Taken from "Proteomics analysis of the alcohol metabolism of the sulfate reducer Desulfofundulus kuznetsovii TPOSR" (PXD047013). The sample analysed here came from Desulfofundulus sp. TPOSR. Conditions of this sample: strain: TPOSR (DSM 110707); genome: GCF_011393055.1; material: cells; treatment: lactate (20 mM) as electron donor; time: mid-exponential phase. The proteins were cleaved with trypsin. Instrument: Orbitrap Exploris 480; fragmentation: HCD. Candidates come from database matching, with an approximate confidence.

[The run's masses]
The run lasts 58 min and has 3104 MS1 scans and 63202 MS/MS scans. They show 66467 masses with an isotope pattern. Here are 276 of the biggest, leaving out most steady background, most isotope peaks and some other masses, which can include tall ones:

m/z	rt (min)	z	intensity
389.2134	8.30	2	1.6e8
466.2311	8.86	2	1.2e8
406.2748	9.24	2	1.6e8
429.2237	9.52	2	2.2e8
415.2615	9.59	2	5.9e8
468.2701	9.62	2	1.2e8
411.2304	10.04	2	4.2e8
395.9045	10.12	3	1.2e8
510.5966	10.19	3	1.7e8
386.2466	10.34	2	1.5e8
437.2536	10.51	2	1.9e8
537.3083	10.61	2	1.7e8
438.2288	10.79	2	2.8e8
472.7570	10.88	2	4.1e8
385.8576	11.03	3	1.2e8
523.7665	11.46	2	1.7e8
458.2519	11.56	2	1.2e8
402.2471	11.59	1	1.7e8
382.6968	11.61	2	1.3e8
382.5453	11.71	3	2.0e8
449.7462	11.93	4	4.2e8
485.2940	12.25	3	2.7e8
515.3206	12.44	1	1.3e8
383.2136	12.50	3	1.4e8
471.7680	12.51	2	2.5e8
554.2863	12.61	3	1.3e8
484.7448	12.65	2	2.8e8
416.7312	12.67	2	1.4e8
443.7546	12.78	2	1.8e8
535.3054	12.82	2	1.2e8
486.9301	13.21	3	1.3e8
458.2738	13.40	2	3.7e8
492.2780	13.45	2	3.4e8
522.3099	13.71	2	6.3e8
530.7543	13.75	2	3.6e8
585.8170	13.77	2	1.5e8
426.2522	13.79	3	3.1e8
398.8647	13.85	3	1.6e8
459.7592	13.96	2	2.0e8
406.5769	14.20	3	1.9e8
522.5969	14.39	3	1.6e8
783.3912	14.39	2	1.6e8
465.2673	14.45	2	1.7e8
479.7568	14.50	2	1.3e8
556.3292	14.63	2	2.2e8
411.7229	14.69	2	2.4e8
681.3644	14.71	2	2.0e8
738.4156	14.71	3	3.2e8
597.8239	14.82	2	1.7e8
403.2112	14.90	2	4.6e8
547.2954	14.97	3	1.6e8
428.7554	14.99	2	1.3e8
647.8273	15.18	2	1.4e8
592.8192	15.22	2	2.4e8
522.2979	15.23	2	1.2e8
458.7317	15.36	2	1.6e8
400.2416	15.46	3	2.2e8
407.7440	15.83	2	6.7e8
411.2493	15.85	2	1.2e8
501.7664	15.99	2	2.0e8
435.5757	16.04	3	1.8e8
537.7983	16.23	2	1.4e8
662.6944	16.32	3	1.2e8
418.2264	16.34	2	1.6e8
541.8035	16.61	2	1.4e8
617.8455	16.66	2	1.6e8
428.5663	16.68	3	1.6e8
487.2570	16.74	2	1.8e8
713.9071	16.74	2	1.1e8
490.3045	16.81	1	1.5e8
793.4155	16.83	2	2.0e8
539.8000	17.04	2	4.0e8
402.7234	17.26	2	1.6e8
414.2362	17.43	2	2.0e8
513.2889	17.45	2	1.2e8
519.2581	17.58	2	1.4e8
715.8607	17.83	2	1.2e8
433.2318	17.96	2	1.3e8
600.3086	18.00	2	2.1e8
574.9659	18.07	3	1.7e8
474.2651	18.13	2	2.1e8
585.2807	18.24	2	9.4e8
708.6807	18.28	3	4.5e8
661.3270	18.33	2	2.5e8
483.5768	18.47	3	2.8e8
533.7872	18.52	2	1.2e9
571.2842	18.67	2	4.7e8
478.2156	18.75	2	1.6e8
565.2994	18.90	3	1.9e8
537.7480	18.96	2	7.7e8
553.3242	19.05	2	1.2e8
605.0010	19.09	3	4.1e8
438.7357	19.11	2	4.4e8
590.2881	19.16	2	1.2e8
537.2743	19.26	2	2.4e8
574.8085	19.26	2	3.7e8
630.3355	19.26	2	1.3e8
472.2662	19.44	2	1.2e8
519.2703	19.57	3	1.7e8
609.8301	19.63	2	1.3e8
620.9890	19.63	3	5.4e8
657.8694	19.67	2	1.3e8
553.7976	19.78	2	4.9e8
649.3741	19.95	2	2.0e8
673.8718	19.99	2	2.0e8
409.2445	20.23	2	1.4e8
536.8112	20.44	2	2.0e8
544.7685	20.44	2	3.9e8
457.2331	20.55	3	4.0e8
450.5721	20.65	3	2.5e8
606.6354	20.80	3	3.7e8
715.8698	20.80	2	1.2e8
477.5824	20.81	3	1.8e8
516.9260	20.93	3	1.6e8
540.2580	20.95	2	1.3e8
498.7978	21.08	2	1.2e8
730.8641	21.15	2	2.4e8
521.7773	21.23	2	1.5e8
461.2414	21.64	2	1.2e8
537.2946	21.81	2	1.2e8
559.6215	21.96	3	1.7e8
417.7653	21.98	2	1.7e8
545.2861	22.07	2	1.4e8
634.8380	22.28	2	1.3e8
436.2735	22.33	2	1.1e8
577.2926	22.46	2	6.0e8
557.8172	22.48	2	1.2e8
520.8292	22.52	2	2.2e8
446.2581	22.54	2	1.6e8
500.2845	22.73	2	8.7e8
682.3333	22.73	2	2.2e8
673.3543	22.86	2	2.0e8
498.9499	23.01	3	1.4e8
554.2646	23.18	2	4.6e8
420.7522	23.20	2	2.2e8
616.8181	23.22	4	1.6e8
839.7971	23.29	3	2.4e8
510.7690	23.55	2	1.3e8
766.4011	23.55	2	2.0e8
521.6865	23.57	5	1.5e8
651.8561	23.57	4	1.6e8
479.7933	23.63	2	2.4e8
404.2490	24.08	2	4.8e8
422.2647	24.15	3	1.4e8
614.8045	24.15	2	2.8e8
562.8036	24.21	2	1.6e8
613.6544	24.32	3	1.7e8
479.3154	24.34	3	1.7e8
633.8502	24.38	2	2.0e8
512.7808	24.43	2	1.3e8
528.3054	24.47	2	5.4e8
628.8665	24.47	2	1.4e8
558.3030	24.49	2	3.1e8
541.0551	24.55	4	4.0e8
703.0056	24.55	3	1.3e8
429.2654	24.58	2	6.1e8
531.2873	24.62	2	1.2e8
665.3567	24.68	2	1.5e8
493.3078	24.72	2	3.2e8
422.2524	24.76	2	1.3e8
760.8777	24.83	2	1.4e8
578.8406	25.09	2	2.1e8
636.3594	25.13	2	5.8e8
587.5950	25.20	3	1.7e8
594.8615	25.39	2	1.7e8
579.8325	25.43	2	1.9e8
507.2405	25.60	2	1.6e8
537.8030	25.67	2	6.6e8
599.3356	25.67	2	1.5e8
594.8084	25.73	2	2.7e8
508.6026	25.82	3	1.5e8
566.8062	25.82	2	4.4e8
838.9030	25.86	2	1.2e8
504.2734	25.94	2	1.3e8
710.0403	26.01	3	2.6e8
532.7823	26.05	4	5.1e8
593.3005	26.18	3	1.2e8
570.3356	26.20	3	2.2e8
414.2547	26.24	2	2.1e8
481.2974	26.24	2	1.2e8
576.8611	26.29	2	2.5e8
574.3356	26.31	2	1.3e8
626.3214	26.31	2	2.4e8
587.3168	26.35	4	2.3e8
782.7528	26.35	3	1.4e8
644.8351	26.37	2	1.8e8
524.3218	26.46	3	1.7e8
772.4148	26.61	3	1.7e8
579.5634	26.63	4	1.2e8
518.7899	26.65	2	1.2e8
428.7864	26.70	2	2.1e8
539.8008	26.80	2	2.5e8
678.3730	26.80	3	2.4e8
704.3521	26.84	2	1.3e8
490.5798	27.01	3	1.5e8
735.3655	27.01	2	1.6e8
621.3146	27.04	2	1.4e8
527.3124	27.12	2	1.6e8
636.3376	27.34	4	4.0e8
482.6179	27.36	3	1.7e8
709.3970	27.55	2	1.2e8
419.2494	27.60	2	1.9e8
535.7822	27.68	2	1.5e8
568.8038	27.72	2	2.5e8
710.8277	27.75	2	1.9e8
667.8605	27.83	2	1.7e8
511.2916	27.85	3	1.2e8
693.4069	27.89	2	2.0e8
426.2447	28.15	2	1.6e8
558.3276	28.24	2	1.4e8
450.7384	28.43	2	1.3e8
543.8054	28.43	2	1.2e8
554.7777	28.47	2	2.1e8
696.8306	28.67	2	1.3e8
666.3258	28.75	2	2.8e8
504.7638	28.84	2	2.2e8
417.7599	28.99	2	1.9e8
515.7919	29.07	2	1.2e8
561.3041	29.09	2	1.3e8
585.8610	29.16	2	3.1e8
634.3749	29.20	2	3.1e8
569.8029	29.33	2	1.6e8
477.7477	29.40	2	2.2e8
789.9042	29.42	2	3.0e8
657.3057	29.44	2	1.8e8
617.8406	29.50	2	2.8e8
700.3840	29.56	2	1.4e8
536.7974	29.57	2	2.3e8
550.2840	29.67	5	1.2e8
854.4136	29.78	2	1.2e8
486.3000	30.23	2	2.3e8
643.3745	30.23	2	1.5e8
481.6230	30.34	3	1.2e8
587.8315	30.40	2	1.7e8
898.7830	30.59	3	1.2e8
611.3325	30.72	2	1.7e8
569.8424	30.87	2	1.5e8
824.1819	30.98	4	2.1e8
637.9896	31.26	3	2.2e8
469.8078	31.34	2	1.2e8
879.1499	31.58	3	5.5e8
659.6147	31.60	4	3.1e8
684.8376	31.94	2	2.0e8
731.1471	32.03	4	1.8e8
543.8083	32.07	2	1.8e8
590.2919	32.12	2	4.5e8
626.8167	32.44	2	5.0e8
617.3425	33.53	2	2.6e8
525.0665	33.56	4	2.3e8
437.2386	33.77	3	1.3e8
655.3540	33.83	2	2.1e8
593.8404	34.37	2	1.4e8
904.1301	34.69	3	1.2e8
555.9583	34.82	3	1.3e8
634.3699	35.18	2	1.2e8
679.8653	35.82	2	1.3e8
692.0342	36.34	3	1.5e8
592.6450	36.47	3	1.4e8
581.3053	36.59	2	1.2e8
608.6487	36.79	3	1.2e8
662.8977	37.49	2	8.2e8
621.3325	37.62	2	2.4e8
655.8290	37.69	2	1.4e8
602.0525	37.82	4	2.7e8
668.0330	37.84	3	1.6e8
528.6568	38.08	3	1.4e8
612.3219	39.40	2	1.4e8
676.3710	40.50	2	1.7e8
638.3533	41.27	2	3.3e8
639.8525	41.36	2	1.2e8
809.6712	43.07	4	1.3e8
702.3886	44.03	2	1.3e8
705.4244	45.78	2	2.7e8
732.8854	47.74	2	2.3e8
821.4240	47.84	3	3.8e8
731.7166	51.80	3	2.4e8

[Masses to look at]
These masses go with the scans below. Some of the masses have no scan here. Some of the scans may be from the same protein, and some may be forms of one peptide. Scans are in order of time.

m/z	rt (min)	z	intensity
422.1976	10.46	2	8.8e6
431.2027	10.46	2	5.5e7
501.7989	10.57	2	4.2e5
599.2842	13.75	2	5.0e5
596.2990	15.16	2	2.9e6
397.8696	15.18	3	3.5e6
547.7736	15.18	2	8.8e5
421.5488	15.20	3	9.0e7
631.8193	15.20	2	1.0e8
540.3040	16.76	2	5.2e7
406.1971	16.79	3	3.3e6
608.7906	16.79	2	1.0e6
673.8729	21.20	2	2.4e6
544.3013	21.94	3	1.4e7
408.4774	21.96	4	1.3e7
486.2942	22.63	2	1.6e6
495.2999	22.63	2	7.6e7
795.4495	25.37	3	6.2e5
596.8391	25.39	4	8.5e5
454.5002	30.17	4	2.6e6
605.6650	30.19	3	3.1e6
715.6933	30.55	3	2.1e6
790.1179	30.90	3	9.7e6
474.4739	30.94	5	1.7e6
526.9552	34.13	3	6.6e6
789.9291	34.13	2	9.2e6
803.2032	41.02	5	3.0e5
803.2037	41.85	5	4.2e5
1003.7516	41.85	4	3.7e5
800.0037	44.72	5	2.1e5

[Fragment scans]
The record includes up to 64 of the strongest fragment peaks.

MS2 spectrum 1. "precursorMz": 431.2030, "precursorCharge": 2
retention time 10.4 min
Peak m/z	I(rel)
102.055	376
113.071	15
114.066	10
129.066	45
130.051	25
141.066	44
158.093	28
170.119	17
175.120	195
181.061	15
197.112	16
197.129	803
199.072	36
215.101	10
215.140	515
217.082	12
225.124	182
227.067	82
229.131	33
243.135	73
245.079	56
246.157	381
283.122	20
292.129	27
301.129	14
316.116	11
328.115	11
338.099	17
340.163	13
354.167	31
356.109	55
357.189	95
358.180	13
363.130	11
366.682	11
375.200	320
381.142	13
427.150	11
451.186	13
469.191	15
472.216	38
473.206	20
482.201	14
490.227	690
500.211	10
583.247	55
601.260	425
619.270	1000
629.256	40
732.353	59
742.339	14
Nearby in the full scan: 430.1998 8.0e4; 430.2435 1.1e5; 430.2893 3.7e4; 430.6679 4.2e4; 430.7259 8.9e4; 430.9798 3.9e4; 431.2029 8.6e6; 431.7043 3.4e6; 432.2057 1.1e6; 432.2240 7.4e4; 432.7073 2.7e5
Peak annotations:
a1	102.055
y1-17	158.093
y1	175.120
a2	215.140
int ED-28	217.082
b2-18	225.124
int ED-18	227.067
y2-17	229.131
b2	243.135
int ED	245.079
y2	246.157
int DEA	316.116
b3-18	354.167
y3-18	357.189
y6^2	366.682
y3	375.200
b4-18	469.191
y4-18	472.216
y4-17	473.206
y4	490.227
y5-18	601.260
y5	619.270
y6	732.353
Candidate: ELEDEAR
Estimated probability: 99%
Protein: Carbon monoxide dehydrogenase (SAMN02745219_00981, A0A1M6DNC7, Desulfofundulus thermosubterraneus)

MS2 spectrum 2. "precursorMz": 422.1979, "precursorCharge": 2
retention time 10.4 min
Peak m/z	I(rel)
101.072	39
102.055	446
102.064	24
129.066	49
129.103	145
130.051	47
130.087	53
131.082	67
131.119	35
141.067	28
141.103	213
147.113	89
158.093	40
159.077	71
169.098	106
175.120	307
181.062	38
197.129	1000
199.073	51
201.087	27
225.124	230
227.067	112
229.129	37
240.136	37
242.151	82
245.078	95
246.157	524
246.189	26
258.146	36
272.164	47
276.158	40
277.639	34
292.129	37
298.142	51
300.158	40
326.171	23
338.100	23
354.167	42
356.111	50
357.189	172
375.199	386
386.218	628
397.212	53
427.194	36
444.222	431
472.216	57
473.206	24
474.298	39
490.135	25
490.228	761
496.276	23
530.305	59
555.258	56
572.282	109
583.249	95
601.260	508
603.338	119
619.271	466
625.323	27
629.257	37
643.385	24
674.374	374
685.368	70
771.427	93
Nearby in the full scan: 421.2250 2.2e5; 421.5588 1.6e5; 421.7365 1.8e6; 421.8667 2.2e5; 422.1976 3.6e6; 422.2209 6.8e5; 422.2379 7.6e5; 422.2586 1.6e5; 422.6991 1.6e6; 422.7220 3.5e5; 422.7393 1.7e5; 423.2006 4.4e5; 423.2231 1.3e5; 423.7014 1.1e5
Relative to scan 1, this peptide measures about 18.01 Da lighter. Shared peaks include scan 1's y1, y2, y3, y4 and y5. Moved by the same mass: scan 1's b2 to 225.124.
Peak annotations:
E immonium	102.055
y1-17	158.093
y1	175.120
a2	197.129
int EA	201.087
b2	225.124
int ED-18	227.067
y2-17	229.129
int ED	245.078
y2	246.157
a3	326.171
b3	354.167
y3-18	357.189
y3	375.199
y4-18	472.216
y4-17	473.206
y4	490.228
y5-18	601.260
y5	619.271
Candidate: [Glu->pyro-Glu]-ELEDEAR
Estimated probability: 75%
Protein: Carbon monoxide dehydrogenase (SAMN02745219_00981, A0A1M6DNC7, Desulfofundulus thermosubterraneus), if the peptide is right

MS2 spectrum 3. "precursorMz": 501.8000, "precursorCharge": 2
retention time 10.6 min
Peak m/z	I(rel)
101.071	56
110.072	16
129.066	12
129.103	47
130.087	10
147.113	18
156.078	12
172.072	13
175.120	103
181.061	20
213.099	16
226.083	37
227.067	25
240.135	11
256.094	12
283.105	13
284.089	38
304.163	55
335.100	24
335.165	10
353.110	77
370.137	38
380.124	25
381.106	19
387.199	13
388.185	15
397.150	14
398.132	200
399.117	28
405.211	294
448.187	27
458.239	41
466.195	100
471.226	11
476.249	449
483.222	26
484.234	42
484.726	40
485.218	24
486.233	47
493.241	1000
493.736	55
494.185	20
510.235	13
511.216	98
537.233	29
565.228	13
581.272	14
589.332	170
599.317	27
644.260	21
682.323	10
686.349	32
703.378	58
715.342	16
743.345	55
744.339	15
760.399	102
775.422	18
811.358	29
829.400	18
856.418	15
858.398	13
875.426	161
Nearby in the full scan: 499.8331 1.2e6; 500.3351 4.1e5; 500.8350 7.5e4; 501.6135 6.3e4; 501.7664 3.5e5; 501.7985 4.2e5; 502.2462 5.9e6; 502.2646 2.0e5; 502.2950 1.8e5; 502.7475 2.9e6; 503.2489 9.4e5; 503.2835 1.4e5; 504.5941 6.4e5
Peak annotations: none
Candidate: no confident match

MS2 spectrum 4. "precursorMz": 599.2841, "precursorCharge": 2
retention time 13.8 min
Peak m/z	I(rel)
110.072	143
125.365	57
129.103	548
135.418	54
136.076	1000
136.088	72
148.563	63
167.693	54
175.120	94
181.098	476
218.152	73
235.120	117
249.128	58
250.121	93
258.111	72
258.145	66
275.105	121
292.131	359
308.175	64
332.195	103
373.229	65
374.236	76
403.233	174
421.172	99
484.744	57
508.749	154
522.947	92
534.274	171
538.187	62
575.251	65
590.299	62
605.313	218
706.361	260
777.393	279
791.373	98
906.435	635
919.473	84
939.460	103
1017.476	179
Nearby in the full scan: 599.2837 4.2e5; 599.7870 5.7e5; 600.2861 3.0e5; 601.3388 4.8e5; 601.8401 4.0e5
Peak annotations:
y1-18	129.103
Y immonium	136.076
y2	218.152
int QE	258.111
b2-17	275.105
b2	292.131
y3	332.195
y4	403.233
b3	421.172
y10-18^2	508.749
y5	534.274
b5-18	575.251
y6	605.313
y7	706.361
y8	777.393
y9	906.435
y10-17	1017.476
Candidate: YQEATAMANAK
Estimated probability: 99%
Protein: Carbon monoxide dehydrogenase (SAMN02745219_00981, A0A1M6DNC7, Desulfofundulus thermosubterraneus)

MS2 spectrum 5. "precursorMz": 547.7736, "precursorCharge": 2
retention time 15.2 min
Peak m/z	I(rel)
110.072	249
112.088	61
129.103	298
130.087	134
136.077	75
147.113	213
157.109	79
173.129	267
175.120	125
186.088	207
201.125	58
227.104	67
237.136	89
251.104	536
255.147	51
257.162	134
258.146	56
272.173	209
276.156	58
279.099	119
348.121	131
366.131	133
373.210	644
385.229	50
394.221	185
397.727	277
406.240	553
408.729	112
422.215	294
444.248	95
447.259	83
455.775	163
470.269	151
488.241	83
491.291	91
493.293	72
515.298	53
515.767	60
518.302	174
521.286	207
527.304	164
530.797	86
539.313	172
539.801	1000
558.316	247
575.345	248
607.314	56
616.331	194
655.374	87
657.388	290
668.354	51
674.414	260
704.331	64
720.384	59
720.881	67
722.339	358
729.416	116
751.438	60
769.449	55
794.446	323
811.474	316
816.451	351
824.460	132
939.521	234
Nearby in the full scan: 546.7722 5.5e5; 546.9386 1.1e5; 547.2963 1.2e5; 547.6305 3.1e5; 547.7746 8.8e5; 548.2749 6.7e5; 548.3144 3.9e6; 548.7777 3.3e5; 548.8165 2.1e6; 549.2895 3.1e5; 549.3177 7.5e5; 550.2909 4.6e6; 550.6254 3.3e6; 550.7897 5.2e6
Peak annotations:
y1-18	129.103
y1-17	130.087
Y immonium	136.077
y1	147.113
a2	251.104
y2-18	258.146
y2	276.156
b2	279.099
b3-18	348.121
b3	366.131
y3	373.210
y7^2	408.729
int SIKD	444.248
y4	488.241
b5	607.314
y5	616.331
b6-18	704.331
b6	722.339
y6	729.416
y7	816.451
Candidate: DYSIKDPEK
Estimated probability: 99%
Protein: Carbon monoxide dehydrogenase (SAMN02745219_00981, A0A1M6DNC7, Desulfofundulus thermosubterraneus)

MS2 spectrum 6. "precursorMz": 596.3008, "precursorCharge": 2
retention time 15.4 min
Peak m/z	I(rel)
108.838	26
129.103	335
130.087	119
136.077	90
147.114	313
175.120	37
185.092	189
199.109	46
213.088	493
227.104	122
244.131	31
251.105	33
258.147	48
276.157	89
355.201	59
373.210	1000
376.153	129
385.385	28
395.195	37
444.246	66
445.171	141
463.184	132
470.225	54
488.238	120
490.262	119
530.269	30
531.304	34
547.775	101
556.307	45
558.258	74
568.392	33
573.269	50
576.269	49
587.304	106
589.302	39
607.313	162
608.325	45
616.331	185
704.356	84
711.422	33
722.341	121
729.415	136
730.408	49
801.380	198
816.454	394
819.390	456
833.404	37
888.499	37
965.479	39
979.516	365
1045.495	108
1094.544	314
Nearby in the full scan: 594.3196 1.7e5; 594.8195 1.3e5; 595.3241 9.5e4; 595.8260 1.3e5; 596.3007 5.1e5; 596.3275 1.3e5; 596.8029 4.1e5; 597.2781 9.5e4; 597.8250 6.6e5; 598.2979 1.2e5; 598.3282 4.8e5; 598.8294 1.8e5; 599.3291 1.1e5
Against scan 5, the neutral mass is about 97.05 Da heavier. Shared peaks include scan 5's y1, y2, y3, y4, y5, y6 and y7. Moved by the same mass: that scan's b2 to 376.153 (b3 here), b3 to 463.184 (b4 here), b6 to 819.390 (b7 here).
Peak annotations:
y1-18	129.103
y1-17	130.087
Y immonium	136.077
y1	147.114
a2	185.092
int PE-28	199.109
b2	213.088
int PE	227.104
int KD	244.131
int YS	251.105
y2-18	258.147
y2	276.157
y3-18	355.201
y3	373.210
b3	376.153
int SIKD	444.246
b4-18	445.171
b4	463.184
y4-18	470.225
y4	488.238
y8^2	490.262
y9^2	547.775
b5-18	558.258
b5	576.269
y5	616.331
y6	729.415
b7-18	801.380
y7	816.454
b7	819.390
y8	979.516
b9	1045.495
y9	1094.544
Candidate: PDYSIKDPEK
Estimated probability: 99%
Protein: Carbon monoxide dehydrogenase (SAMN02745219_00981, A0A1M6DNC7, Desulfofundulus thermosubterraneus)

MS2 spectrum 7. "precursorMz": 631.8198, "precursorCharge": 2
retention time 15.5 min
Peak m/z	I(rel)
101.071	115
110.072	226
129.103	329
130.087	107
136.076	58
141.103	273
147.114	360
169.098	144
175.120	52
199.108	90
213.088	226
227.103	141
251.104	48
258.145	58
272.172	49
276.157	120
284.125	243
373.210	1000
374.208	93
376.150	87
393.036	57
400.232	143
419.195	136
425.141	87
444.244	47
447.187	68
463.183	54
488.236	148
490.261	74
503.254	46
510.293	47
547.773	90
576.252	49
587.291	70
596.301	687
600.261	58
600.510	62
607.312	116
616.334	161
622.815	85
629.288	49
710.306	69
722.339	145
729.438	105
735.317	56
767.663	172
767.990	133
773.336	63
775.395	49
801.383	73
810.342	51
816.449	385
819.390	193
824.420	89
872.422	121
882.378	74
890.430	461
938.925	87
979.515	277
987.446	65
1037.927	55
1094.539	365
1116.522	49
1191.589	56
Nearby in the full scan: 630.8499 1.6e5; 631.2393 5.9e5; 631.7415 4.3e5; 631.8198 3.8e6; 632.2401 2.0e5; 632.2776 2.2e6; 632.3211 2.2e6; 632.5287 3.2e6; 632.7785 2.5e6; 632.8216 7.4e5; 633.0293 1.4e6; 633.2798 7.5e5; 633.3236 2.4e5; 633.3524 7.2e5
Against scan 6, the neutral mass is about 71.04 Da heavier. Shared peaks include that scan's y3, y4, y5, y7, y8, y8^2, y9 and y9^2. Moved by the same mass: scan 6's b2 to 284.125 (b3 here), b3 to 447.187 (b4 here), b7 to 890.430 (b8 here), b9 to 1116.522 (b10 here).
Peak annotations:
y1-18	129.103
y1-17	130.087
Y immonium	136.076
a2	141.103
y1	147.114
b2	169.098
int PE-28	199.108
int PD	213.088
int PE	227.103
int YS	251.104
y2-18	258.145
y2	276.157
b3	284.125
y3	373.210
int PDY	376.150
a4	419.195
int SIKD	444.244
b4	447.187
int PDYS	463.183
y4	488.236
y8^2	490.261
y9^2	547.773
y10-18^2	587.291
y10^2	596.301
y5	616.334
prec-18^2	622.815
b6-18	629.288
b7	775.395
y7	816.449
b8-18	872.422
b8	890.430
y8	979.515
y9	1094.539
b10	1116.522
y10	1191.589
Candidate: APDYSIKDPEK
Estimated probability: 99%
Protein: Carbon monoxide dehydrogenase (SAMN02745219_00981, A0A1M6DNC7, Desulfofundulus thermosubterraneus)

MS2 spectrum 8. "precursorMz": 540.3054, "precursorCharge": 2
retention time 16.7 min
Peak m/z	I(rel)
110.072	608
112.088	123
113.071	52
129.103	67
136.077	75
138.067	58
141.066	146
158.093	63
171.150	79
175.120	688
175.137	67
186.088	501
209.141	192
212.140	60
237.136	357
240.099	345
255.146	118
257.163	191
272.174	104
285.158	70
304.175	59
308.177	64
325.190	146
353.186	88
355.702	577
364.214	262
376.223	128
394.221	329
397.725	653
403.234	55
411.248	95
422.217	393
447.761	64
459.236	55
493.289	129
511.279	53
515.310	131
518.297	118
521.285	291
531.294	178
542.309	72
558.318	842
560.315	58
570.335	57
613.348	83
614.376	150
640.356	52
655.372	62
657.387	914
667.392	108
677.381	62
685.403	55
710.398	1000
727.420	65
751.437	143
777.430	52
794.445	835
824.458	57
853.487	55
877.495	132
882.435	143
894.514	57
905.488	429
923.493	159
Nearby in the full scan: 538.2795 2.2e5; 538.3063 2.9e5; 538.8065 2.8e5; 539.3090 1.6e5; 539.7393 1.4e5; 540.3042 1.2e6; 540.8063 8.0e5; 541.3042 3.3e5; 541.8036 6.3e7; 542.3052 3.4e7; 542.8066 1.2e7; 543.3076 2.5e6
Peak annotations:
R-17 immonium	112.088
y1-17	158.093
y1	175.120
b2	240.099
a3	325.190
b3	353.186
y6-17^2	355.702
y6^2	364.214
y3	403.234
prec-18^2	531.294
y4-17	542.309
y5-17	613.348
b6	677.381
y6-17	710.398
y6	727.420
a8	877.495
b8	905.488
Candidate: [Gln->pyro-Glu]-QQIPARVER
Estimated probability: 85%
Protein: Carbon monoxide dehydrogenase (SAMN02745219_00981, A0A1M6DNC7, Desulfofundulus thermosubterraneus)

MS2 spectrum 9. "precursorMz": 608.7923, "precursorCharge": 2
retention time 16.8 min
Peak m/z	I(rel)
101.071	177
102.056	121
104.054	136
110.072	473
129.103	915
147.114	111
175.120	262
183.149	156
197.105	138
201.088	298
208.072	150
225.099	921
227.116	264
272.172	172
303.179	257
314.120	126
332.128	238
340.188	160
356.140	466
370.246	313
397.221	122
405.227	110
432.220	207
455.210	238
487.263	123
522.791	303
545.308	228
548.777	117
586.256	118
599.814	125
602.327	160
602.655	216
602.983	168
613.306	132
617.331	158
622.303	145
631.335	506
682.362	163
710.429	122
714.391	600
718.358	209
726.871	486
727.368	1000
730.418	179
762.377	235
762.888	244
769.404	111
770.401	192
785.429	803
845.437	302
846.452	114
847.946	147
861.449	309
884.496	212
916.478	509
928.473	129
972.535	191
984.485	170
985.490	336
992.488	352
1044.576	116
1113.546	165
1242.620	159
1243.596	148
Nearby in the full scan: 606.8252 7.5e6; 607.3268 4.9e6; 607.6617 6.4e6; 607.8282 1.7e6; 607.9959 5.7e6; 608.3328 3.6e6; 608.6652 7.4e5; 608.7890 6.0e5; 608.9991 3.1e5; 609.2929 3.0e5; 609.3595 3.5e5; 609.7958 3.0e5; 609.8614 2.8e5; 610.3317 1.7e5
Peak annotations:
M immonium	104.054
H immonium	110.072
a2	197.105
b2	225.099
y2	227.116
b3	356.140
y4	397.221
int PHGI	405.227
b4	455.210
b5	586.256
y6	631.335
y7	762.377
y8	861.449
y9	992.488
Candidate: SHMVMPHGIHA
Estimated probability: 99%
Protein: Carbon monoxide dehydrogenase (SAMN02745219_00981, A0A1M6DNC7, Desulfofundulus thermosubterraneus)

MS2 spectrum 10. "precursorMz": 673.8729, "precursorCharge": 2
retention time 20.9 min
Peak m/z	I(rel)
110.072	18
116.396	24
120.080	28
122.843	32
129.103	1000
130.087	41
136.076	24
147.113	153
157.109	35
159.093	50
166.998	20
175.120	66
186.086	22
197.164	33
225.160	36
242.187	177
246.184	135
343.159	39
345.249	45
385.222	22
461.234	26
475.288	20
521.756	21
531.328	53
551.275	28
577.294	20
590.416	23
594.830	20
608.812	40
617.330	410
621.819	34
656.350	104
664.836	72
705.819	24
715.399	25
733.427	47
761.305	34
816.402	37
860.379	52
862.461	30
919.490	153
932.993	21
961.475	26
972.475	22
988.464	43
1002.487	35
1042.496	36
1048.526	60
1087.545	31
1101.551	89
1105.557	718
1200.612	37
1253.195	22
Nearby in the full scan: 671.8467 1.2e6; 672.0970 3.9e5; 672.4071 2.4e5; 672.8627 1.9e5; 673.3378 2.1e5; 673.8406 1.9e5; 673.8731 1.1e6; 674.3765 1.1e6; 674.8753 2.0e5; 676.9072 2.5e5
Peak annotations:
y1-18	129.103
y1-17	130.087
y1	147.113
W immonium	159.093
b2-17	225.160
b2	242.187
y2	246.184
y3	345.249
int WVV	385.222
y4	531.328
b10^2	551.275
y11-17^2	608.812
y11^2	617.330
b8	816.402
y7	862.461
y8	919.490
b9	1002.487
y9	1048.526
y10-18	1087.545
b10	1101.551
y10	1105.557
b11	1200.612
Candidate: LKGEGE[Methyl]STWVVK
Estimated probability: 45%
Protein: Carbon monoxide dehydrogenase (SAMN02745219_00981, A0A1M6DNC7, Desulfofundulus thermosubterraneus), if the peptide is right

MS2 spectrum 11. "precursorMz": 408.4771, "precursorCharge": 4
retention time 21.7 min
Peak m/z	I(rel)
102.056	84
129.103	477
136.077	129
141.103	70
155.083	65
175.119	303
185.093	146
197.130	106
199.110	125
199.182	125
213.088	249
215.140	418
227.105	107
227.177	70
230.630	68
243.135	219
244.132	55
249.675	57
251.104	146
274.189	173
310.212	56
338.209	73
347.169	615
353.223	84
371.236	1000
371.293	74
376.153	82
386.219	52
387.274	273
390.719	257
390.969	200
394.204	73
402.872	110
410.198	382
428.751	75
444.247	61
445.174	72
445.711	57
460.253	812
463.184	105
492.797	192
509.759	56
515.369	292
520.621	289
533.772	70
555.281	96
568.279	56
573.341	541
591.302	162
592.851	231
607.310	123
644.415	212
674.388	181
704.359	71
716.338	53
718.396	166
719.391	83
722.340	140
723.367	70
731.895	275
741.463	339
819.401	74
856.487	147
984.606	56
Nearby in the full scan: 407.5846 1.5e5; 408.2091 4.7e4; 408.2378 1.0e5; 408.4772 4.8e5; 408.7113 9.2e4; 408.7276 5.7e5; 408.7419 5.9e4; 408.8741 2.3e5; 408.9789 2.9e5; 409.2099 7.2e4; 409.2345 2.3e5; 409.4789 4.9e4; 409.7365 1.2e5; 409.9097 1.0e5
Compared with scan 7, this peptide measures about 368.25 Da heavier. Moved by the same mass, divided by the ion's charge: scan 7's y1 to 515.369 (y4 here), y2 to 644.415 (y5 here), y3 to 741.463 (y6 here), y4 to 856.487 (y7 here), y8^2 to 674.388 (y11^2 here).
Peak annotations:
E immonium	102.056
Y immonium	136.077
a2	141.103
y1	175.119
y4-17^2	249.675
y2	274.189
y6^2	371.236
int PDY	376.153
y3	387.274
y13^4	390.719
y13^4+i	390.969
y7^2	428.751
int SIKD	444.247
b8^2	445.711
int PDYS	463.184
y8^2	492.797
y4	515.369
y13^3	520.621
y10^2	592.851
y5	644.415
y11^2	674.388
int PDYSIK	704.359
y12^2	731.895
y6	741.463
y7	856.487
Candidate: APDYSIKDPEKLVR
Estimated probability: 99%
Protein: Carbon monoxide dehydrogenase (SAMN02745219_00981, A0A1M6DNC7, Desulfofundulus thermosubterraneus)

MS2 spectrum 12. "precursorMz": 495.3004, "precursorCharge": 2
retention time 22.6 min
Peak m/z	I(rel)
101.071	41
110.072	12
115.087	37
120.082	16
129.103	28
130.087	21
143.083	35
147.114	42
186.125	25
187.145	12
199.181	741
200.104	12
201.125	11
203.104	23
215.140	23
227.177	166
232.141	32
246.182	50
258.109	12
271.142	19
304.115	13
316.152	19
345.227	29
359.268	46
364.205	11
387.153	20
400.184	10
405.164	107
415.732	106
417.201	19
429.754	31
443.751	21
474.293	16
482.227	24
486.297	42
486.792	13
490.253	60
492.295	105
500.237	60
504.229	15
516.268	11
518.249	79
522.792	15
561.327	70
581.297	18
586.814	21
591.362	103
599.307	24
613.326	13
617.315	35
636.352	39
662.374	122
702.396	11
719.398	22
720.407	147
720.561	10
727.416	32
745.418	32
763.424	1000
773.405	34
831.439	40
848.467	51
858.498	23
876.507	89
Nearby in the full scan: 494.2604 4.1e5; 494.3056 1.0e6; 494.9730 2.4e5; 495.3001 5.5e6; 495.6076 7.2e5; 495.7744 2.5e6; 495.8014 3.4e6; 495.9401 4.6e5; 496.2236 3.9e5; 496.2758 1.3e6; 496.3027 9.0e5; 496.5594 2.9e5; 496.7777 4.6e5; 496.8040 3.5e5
Peak annotations:
y1-18	129.103
y1-17	130.087
y1	147.114
int IT-28	187.145
a2	199.181
int TT	203.104
int IT	215.140
b2	227.177
y2	246.182
int TSD	304.115
int SDI	316.152
y3	359.268
int TTSD	405.164
int TSDI	417.201
y8-18^2	429.754
y4	474.293
prec-18^2	486.297
prec-17^2	486.792
y5	561.327
b6-18	613.326
y6	662.374
y7-18	745.418
y7	763.424
y8-18	858.498
y8	876.507
Candidate: LITTSDIVK
Estimated probability: 99%
Protein: Carbon monoxide dehydrogenase (SAMN02745219_00981, A0A1M6DNC7, Desulfofundulus thermosubterraneus)
Likely interfering peptide: AAQEVFLGR/2 at m/z 495.77, with b2 143.083, y2 232.141, b3 271.142, y3 345.227, b4 400.184, y4 492.295, y5 591.362, y6 720.407, y7 848.467

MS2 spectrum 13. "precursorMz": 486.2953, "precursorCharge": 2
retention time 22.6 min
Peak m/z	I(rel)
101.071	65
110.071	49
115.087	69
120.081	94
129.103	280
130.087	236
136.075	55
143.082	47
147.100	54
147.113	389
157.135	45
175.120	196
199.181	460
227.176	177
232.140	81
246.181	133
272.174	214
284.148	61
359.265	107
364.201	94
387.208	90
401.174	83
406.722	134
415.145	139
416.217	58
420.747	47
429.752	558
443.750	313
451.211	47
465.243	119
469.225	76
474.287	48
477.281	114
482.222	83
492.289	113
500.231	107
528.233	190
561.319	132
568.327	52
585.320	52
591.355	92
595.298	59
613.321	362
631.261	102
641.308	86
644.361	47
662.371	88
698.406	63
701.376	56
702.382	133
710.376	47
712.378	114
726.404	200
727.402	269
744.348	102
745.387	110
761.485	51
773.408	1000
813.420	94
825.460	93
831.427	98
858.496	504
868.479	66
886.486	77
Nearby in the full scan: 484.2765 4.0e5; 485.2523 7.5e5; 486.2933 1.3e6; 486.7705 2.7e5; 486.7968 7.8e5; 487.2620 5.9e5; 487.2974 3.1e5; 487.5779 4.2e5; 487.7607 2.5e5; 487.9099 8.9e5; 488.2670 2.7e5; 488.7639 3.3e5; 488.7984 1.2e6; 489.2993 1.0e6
Relative to scan 12, this peptide measures about 18.01 Da lighter. Shared peaks include that scan's b2, y1, y2, y3, y4, y5 and y6. Shifted by that mass: scan 12's y8 to 858.496.
Peak annotations:
y1-18	129.103
y1-17	130.087
y1	147.113
a2	199.181
b2	227.176
y2	246.181
y3	359.265
y7-18^2	364.201
y8-18^2	420.747
y8^2	429.752
y4	474.287
prec-18^2	477.281
y5	561.319
a6	585.320
b6-18	595.298
b6	613.321
y6-18	644.361
y6	662.371
a7	698.406
b7	726.404
y7-18	727.402
b8	825.460
y8	858.496
Candidate: LIT[Dehydrated]TSDIVK
Estimated probability: 70%
Runners-up: LITT[Dehydrated]SDIVK (prob. 15%)
Protein: Carbon monoxide dehydrogenase (SAMN02745219_00981, A0A1M6DNC7, Desulfofundulus thermosubterraneus)

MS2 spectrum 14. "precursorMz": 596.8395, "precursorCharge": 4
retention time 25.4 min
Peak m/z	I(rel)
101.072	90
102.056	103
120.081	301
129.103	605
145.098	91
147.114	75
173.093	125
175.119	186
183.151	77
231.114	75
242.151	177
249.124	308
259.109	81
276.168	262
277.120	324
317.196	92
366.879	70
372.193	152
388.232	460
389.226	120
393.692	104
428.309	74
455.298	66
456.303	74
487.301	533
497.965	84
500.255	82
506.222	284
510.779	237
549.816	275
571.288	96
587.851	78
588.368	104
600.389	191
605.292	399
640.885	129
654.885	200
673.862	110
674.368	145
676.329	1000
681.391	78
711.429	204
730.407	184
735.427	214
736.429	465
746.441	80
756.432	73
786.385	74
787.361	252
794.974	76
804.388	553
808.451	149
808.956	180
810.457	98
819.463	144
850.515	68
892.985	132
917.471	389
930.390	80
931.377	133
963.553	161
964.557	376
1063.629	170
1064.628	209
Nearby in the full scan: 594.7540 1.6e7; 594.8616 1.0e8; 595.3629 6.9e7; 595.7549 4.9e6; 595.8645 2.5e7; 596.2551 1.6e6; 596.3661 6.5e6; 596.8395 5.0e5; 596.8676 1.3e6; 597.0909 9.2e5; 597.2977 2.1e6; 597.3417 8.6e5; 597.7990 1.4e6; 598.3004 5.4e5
Peak annotations:
E immonium	102.056
y1	175.119
int VAA	242.151
y3	317.196
b10^3	366.879
y4	388.232
b4	455.298
y5	487.301
b10^2	549.816
y6	600.389
b12^2	654.885
b13^2	711.429
y7-17	730.407
b14-17^2	746.441
b15-18^2	810.457
b15^2	819.463
b16^2	892.985
Candidate: KVNIVVHGHNPLLSEM[Oxidation]IVAAAR
Estimated probability: 90%
Protein: Carbon monoxide dehydrogenase (SAMN02745219_00981, A0A1M6DNC7, Desulfofundulus thermosubterraneus)

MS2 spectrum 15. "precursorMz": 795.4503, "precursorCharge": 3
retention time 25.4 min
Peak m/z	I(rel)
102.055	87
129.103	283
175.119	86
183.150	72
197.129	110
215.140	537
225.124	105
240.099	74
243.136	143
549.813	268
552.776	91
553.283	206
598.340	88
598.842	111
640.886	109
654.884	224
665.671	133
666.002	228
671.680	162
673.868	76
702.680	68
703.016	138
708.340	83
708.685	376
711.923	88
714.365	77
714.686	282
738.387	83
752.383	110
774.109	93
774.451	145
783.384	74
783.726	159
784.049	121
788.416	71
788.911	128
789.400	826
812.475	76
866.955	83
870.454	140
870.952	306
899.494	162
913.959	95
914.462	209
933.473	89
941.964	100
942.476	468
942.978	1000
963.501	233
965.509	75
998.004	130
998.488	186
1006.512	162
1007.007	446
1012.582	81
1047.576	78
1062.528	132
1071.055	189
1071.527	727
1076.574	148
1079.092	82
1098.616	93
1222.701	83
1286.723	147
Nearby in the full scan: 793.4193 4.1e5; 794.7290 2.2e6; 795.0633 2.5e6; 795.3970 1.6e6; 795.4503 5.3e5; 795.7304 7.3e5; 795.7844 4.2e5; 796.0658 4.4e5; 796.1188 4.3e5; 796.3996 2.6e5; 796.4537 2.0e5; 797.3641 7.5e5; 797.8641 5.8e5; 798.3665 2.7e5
Same neutral mass as scan 14, in a different charge state and at about the same time. The peaks in common include scan 14's b10^2, b12^2 and y1.
Peak annotations:
E immonium	102.055
y1	175.119
b10^2	549.813
b11^2	598.340
b11^2+i	598.842
b12^2	654.884
y15-18^2	788.911
y15-17^2	789.400
y9-64	899.494
y9	963.501
y18^2	965.509
y10-64	1012.582
y10	1076.574
y20^2	1079.092
b10	1098.616
y12	1286.723
Candidate: KVNIVVHGHNPLLSEM[Oxidation]IVAAAR
Estimated probability: 90%
Protein: Carbon monoxide dehydrogenase (SAMN02745219_00981, A0A1M6DNC7, Desulfofundulus thermosubterraneus)

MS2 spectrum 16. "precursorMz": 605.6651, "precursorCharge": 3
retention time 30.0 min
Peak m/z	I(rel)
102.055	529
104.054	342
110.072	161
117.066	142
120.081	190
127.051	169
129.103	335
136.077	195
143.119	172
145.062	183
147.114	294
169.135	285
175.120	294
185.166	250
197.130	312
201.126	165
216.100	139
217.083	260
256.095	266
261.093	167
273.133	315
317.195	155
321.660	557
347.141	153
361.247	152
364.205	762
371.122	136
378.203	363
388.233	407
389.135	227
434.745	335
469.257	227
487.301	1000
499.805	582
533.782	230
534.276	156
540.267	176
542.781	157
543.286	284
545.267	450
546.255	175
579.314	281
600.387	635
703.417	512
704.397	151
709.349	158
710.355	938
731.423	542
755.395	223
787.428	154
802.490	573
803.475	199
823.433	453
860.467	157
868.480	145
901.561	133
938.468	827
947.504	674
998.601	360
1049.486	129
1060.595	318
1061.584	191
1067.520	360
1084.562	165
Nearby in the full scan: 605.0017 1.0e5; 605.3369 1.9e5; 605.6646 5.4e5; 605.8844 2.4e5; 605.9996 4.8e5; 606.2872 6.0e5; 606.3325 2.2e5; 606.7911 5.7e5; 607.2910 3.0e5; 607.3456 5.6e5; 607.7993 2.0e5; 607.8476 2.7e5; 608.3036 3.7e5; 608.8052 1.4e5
Relative to scan 14, the neutral mass is about 569.36 Da lighter. Shared peaks include scan 14's y1, y3, y4, y5 and y6.
Peak annotations:
E immonium	102.055
M immonium	104.054
H immonium	110.072
y1	175.120
int LS	201.126
int SE	217.083
int EM	261.093
b5^2	273.133
y3	317.195
b6^2	321.660
b7^2	378.203
y4	388.233
b8^2	434.745
b9-18^2	469.257
y5	487.301
b10-18^2	533.782
b10-17^2	534.276
b10^2	542.781
b5	545.267
y6	600.387
y7	731.423
b7	755.395
y8	860.467
b8	868.480
y9	947.504
y10	1060.595
b10-17	1067.520
b10	1084.562
Candidate: VHGHNPLLSEMIVAAAR
Estimated probability: 99%
Protein: Carbon monoxide dehydrogenase (SAMN02745219_00981, A0A1M6DNC7, Desulfofundulus thermosubterraneus)

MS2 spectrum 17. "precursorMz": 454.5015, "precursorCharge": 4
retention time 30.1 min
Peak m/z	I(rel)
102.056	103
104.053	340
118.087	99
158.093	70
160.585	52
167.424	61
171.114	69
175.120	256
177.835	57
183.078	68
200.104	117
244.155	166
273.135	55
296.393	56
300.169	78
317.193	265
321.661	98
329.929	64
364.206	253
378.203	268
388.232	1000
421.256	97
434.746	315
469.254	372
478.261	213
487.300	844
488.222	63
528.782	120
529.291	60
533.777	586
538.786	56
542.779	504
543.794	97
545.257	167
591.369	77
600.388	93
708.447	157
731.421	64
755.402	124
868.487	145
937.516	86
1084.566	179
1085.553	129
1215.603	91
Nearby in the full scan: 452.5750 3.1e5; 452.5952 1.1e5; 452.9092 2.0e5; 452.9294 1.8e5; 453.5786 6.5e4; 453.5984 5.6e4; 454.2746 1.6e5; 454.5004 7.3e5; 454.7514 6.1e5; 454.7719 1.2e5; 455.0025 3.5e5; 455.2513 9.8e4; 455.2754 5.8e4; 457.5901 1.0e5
Same neutral mass as scan 16, in a different charge state and at about the same time. Recurring here: scan 16's b10, b10^2, y1, y3, y4, y5, y6 and y7.
Peak annotations:
E immonium	102.056
M immonium	104.053
y1-17	158.093
int VA	171.114
y1	175.120
y5^2	244.155
b5^2	273.135
y3-17	300.169
y3	317.193
b6^2	321.661
b7^2	378.203
y4	388.232
b8^2	434.746
b9-18^2	469.254
b9^2	478.261
y5	487.300
b10-18^2	533.777
b10^2	542.779
b5	545.257
y6	600.388
y7	731.421
b7	755.402
b8	868.487
b9-18	937.516
b10	1084.566
b11	1215.603
Candidate: VHGHNPLLSEMIVAAAR
Estimated probability: 99%
Protein: Carbon monoxide dehydrogenase (SAMN02745219_00981, A0A1M6DNC7, Desulfofundulus thermosubterraneus)

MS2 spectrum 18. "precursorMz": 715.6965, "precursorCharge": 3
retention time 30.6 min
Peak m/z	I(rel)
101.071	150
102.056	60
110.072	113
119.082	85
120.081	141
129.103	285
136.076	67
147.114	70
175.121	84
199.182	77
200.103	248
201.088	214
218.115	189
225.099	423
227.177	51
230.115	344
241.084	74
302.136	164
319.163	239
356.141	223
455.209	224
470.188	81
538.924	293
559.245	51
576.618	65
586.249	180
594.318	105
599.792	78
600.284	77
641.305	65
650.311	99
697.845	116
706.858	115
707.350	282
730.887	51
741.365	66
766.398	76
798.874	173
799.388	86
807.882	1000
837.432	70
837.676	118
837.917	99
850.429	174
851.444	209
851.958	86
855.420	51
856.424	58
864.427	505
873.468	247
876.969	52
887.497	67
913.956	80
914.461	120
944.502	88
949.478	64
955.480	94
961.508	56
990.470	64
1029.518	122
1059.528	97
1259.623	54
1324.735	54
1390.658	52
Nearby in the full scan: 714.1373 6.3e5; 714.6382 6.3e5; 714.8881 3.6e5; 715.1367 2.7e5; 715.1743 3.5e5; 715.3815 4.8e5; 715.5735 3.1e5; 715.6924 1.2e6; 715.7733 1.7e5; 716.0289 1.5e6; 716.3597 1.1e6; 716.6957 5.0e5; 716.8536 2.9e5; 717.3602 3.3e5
Compared with scan 9, this peptide measures about 928.50 Da heavier. Recurring here: that scan's b2, b3, b4 and b5.
Peak annotations:
Q immonium	101.071
H immonium	110.072
y2-18	200.103
y2-17	201.088
y2	218.115
b2	225.099
int TQ	230.115
y3-17	302.136
y3	319.163
b3	356.141
b4	455.209
b5	586.249
b11^2	599.792
b12-18^2	641.305
b12^2	650.311
b13-18^2	697.845
b13^2	706.858
b14-18^2	741.365
b15-18^2	798.874
b15^2	807.882
y16-17^2	837.432
b16-18^2	855.420
b16^2	864.427
b17^2	913.956
b17^2+i	914.461
b18-18^2	955.480
b9	990.470
y19^2	1029.518
Candidate: SHMVMPHGIHATISDLVTQA
Estimated probability: 99%
Protein: Carbon monoxide dehydrogenase (SAMN02745219_00981, A0A1M6DNC7, Desulfofundulus thermosubterraneus)

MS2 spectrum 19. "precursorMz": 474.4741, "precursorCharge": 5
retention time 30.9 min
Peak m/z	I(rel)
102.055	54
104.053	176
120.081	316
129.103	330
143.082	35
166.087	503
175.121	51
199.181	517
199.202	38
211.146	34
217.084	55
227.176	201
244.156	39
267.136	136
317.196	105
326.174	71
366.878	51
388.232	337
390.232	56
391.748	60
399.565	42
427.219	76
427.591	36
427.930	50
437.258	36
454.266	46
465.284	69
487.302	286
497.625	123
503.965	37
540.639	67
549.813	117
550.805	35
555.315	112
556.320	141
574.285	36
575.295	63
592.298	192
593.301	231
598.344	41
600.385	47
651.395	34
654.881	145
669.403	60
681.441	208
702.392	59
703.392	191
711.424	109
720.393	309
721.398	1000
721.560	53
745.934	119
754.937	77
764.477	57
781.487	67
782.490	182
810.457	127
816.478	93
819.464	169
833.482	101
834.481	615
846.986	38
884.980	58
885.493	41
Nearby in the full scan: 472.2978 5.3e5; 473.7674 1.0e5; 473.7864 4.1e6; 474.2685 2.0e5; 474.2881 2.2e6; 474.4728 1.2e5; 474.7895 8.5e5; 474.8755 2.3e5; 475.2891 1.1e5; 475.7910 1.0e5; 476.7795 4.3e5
Relative to scan 14, this peptide measures about 15.99 Da lighter. Recurring here: that scan's b12^2, b13^2, b15^2, y1, y3, y4, y5 and y6. Moved by the same mass, divided by the ion's charge: that scan's b16^2 to 884.980.
Peak annotations:
E immonium	102.055
M immonium	104.053
y1	175.121
b2-17	211.146
y5^2	244.156
y3	317.196
b10^3	366.878
y4	388.232
y5	487.302
b10^2	549.813
b11^2	598.344
y6	600.385
b12^2	654.881
b13^2	711.424
b14-18^2	745.934
b14^2	754.937
b15-18^2	810.457
b15^2	819.464
b16^2	884.980
Candidate: KVNIVVHGHNPLLSEMIVAAAR
Estimated probability: 99%
Protein: Carbon monoxide dehydrogenase (SAMN02745219_00981, A0A1M6DNC7, Desulfofundulus thermosubterraneus)

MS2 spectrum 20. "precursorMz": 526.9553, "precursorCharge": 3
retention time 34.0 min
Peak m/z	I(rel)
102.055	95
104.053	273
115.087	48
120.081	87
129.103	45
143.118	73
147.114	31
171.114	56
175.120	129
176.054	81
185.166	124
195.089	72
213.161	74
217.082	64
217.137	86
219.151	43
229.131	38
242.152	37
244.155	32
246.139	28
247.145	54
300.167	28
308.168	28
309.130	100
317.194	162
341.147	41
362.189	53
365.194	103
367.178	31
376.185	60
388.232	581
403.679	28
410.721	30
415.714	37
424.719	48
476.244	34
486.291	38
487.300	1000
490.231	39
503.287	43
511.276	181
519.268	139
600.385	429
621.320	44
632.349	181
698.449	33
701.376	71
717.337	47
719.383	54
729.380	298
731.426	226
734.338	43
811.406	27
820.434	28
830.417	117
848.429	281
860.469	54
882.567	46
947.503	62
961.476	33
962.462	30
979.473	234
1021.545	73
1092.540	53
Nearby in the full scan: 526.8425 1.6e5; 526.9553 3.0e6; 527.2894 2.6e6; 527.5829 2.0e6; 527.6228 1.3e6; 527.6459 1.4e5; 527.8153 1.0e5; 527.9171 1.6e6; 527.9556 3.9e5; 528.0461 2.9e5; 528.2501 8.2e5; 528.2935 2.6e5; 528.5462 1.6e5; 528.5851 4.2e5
Relative to scan 16, the neutral mass is about 236.13 Da lighter. Recurring here: that scan's y1, y3, y4, y5, y6, y7, y8 and y9. Shifted by that mass, divided by the ion's charge: that scan's b5 to 309.130 (b3 here), b7 to 519.268 (b5 here), b8 to 632.349 (b6 here), b10 to 848.429 (b8 here), b10^2 to 424.719 (b8^2 here).
Peak annotations:
E immonium	102.055
M immonium	104.053
int VA-28	143.118
int VA	171.114
y1	175.120
int IV-28	185.166
b2	195.089
int IV	213.161
int SE	217.082
y2-17	229.131
int VAA	242.152
y5^2	244.155
y3-17	300.167
b6-17^2	308.168
b3	309.130
y3	317.194
y4	388.232
b8-18^2	415.714
b8^2	424.719
y5	487.300
b5	519.268
y6	600.385
b6	632.349
b7-18	701.376
b7	719.383
y7	731.426
a8	820.434
b8-18	830.417
b8	848.429
y8	860.469
y9	947.503
b9	979.473
Candidate: GHNPLLSEMIVAAAR
Estimated probability: 99%
Protein: Carbon monoxide dehydrogenase (SAMN02745219_00981, A0A1M6DNC7, Desulfofundulus thermosubterraneus)

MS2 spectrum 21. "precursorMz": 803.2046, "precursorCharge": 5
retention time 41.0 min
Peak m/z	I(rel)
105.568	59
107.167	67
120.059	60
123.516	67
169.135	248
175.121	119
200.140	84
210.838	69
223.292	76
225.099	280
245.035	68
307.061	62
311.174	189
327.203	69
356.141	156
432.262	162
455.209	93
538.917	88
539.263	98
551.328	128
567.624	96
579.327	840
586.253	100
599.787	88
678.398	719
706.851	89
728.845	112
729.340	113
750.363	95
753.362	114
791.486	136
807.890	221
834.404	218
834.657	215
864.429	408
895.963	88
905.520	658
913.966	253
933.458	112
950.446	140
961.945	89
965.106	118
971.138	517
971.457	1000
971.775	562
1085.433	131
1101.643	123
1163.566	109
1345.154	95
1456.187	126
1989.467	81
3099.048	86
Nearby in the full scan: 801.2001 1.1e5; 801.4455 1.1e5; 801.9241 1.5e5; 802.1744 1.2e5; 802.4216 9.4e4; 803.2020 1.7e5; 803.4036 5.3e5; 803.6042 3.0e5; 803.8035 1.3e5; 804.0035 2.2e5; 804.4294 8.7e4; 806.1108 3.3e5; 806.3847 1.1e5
Compared with scan 18, the neutral mass is about 1866.92 Da heavier. Shared peaks include that scan's b3, b4, b5, b11^2, b13^2, b15^2, b16^2 and b17^2.
Peak annotations:
y1	175.121
b2	225.099
int PVN	311.174
int VNL	327.203
b3	356.141
y4	432.262
b4	455.209
b15^3	538.917
y10^2	551.328
y5	579.327
b5	586.253
b11^2	599.787
y6	678.398
b13^2	706.851
b14^2	750.363
y7	791.486
b15^2	807.890
b16^2	864.429
y8	905.520
b17^2	913.966
b27^3	971.138
y10	1101.643
b27^2	1456.187
Candidate: SHMVMPHGIHATISDLVTQAHVGM[Oxidation]DNDPVNLVFSAVR
Estimated probability: 90%
Protein: Carbon monoxide dehydrogenase (SAMN02745219_00981, A0A1M6DNC7, Desulfofundulus thermosubterraneus)

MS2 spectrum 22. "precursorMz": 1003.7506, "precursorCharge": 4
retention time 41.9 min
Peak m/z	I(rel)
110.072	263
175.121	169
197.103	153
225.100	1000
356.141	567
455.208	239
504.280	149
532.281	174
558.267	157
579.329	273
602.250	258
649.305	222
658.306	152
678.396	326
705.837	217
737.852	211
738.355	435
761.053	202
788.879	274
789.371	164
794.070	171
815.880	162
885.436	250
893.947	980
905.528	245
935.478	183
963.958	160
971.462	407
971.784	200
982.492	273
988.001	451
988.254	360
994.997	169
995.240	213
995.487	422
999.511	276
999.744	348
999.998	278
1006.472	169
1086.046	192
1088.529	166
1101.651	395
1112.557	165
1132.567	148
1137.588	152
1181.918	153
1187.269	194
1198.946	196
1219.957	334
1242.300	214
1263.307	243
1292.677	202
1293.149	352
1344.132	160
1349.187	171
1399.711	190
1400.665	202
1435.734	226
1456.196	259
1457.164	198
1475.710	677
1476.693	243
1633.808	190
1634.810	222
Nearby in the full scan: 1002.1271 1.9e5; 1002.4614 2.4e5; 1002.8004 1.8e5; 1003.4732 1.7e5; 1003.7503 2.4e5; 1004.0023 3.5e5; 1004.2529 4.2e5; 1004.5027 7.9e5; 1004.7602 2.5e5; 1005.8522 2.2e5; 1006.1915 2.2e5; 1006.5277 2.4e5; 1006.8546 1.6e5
Same neutral mass as scan 21, in a different charge state. A modification may sit on another residue here, which would move the fragments between the two sites. The peaks in common include that scan's b3, b4, b27^2, y1, y5, y6, y8 and y10.
Peak annotations:
H immonium	110.072
y1	175.121
a2	197.103
b2	225.100
b3	356.141
b4	455.208
y5	579.329
b5	602.250
b12-18^2	649.305
b12^2	658.306
y6	678.396
b13-18^2	705.837
b15^2	815.880
y8	905.528
y17^2	935.478
prec-17^4	999.511
b9	1006.472
y10	1101.651
y32^3	1137.588
y35^3	1263.307
y24^2	1292.677
y25^2	1349.187
y26^2	1399.711
b27^2	1456.196
y15	1633.808
y15+i	1634.810
Candidate: SHMVM[Oxidation]PHGIHATISDLVTQAHVGMDNDPVNLVFSAVR
Estimated probability: 90%
Protein: Carbon monoxide dehydrogenase (SAMN02745219_00981, A0A1M6DNC7, Desulfofundulus thermosubterraneus)

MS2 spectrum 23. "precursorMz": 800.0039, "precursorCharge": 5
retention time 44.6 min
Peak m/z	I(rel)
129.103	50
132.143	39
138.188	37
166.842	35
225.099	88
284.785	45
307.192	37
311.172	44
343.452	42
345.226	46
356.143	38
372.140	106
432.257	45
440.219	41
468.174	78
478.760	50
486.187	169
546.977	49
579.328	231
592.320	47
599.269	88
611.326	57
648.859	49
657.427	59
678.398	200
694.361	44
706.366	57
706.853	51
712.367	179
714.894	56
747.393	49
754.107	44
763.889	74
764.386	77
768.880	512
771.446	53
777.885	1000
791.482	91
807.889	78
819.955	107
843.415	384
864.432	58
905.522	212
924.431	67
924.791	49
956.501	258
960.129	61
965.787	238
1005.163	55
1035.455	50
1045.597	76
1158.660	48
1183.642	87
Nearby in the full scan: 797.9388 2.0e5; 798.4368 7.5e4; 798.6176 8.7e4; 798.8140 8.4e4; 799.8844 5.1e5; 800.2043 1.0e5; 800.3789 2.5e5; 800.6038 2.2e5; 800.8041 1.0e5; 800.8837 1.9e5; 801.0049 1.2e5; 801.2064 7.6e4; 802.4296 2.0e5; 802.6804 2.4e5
Relative to scan 22, this peptide measures about 15.99 Da lighter. The peaks in common include scan 22's b2, b3, y5, y6 and y8. Shifted by that mass, divided by the ion's charge: that scan's b15^2 to 807.889.
Peak annotations:
b2	225.099
int PVN	311.172
y3	345.226
b3	356.143
y4	432.257
y5	579.328
y6	678.398
b13^2	706.853
y7	791.482
b15^2	807.889
b16^2	864.432
y8	905.522
b27^3	965.787
Candidate: SHMVMPHGIHATISDLVTQAHVGMDNDPVNLVFSAVR
Estimated probability: 90%
Protein: Carbon monoxide dehydrogenase (SAMN02745219_00981, A0A1M6DNC7, Desulfofundulus thermosubterraneus)

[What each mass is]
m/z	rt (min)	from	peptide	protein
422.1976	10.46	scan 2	[Glu->pyro-Glu]-ELEDEAR (uncertain)	Carbon monoxide dehydrogenase (A0A1M6DNC7), if the peptide is right
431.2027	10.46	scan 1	ELEDEAR	Carbon monoxide dehydrogenase (A0A1M6DNC7)
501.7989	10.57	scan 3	not assigned	-
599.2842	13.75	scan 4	YQEATAMANAK	Carbon monoxide dehydrogenase (A0A1M6DNC7)
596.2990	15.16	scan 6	PDYSIKDPEK	Carbon monoxide dehydrogenase (A0A1M6DNC7)
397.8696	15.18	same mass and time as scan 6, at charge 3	PDYSIKDPEK	Carbon monoxide dehydrogenase (A0A1M6DNC7)
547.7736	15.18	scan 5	DYSIKDPEK	Carbon monoxide dehydrogenase (A0A1M6DNC7)
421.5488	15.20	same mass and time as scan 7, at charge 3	APDYSIKDPEK	Carbon monoxide dehydrogenase (A0A1M6DNC7)
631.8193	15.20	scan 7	APDYSIKDPEK	Carbon monoxide dehydrogenase (A0A1M6DNC7)
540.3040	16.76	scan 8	[Gln->pyro-Glu]-QQIPARVER	Carbon monoxide dehydrogenase (A0A1M6DNC7)
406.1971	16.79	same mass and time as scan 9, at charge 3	SHMVMPHGIHA	Carbon monoxide dehydrogenase (A0A1M6DNC7)
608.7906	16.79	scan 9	SHMVMPHGIHA	Carbon monoxide dehydrogenase (A0A1M6DNC7)
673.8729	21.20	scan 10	LKGEGE[Methyl]STWVVK (only a guess)	Carbon monoxide dehydrogenase (A0A1M6DNC7), if the peptide is right
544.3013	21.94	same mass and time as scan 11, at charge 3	APDYSIKDPEKLVR	Carbon monoxide dehydrogenase (A0A1M6DNC7)
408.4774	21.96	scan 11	APDYSIKDPEKLVR	Carbon monoxide dehydrogenase (A0A1M6DNC7)
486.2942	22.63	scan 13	LIT[Dehydrated]TSDIVK (site uncertain)	Carbon monoxide dehydrogenase (A0A1M6DNC7)
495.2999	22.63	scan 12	LITTSDIVK	Carbon monoxide dehydrogenase (A0A1M6DNC7)
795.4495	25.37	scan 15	KVNIVVHGHNPLLSEM[Oxidation]IVAAAR	Carbon monoxide dehydrogenase (A0A1M6DNC7)
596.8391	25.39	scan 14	KVNIVVHGHNPLLSEM[Oxidation]IVAAAR	Carbon monoxide dehydrogenase (A0A1M6DNC7)
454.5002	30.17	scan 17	VHGHNPLLSEMIVAAAR	Carbon monoxide dehydrogenase (A0A1M6DNC7)
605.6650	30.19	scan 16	VHGHNPLLSEMIVAAAR	Carbon monoxide dehydrogenase (A0A1M6DNC7)
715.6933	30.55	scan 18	SHMVMPHGIHATISDLVTQA	Carbon monoxide dehydrogenase (A0A1M6DNC7)
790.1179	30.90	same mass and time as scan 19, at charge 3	KVNIVVHGHNPLLSEMIVAAAR	Carbon monoxide dehydrogenase (A0A1M6DNC7)
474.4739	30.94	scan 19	KVNIVVHGHNPLLSEMIVAAAR	Carbon monoxide dehydrogenase (A0A1M6DNC7)
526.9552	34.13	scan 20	GHNPLLSEMIVAAAR	Carbon monoxide dehydrogenase (A0A1M6DNC7)
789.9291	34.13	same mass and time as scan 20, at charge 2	GHNPLLSEMIVAAAR	Carbon monoxide dehydrogenase (A0A1M6DNC7)
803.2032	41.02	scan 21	SHMVMPHGIHATISDLVTQAHVGM[Oxidation]DNDPVNLVFSAVR	Carbon monoxide dehydrogenase (A0A1M6DNC7)
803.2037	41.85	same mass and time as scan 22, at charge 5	SHMVM[Oxidation]PHGIHATISDLVTQAHVGMDNDPVNLVFSAVR	Carbon monoxide dehydrogenase (A0A1M6DNC7)
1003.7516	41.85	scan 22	SHMVM[Oxidation]PHGIHATISDLVTQAHVGMDNDPVNLVFSAVR	Carbon monoxide dehydrogenase (A0A1M6DNC7)
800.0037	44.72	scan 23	SHMVMPHGIHATISDLVTQAHVGMDNDPVNLVFSAVR	Carbon monoxide dehydrogenase (A0A1M6DNC7)

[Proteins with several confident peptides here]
- Scans 1, 4, 5, 6, 7, 8, 9, 11, 12, 13, 14, 15, 16, 17, 18, 19, 20, 21, 22 and 23: 14 peptides of Carbon monoxide dehydrogenase (SAMN02745219_00981, A0A1M6DNC7, Desulfofundulus thermosubterraneus). These scans cover residues 133-146, 190-198, 201-237, 276-304, 372-380 and 389-399 of its 673 residues. Scans 2 and 10 may belong here too.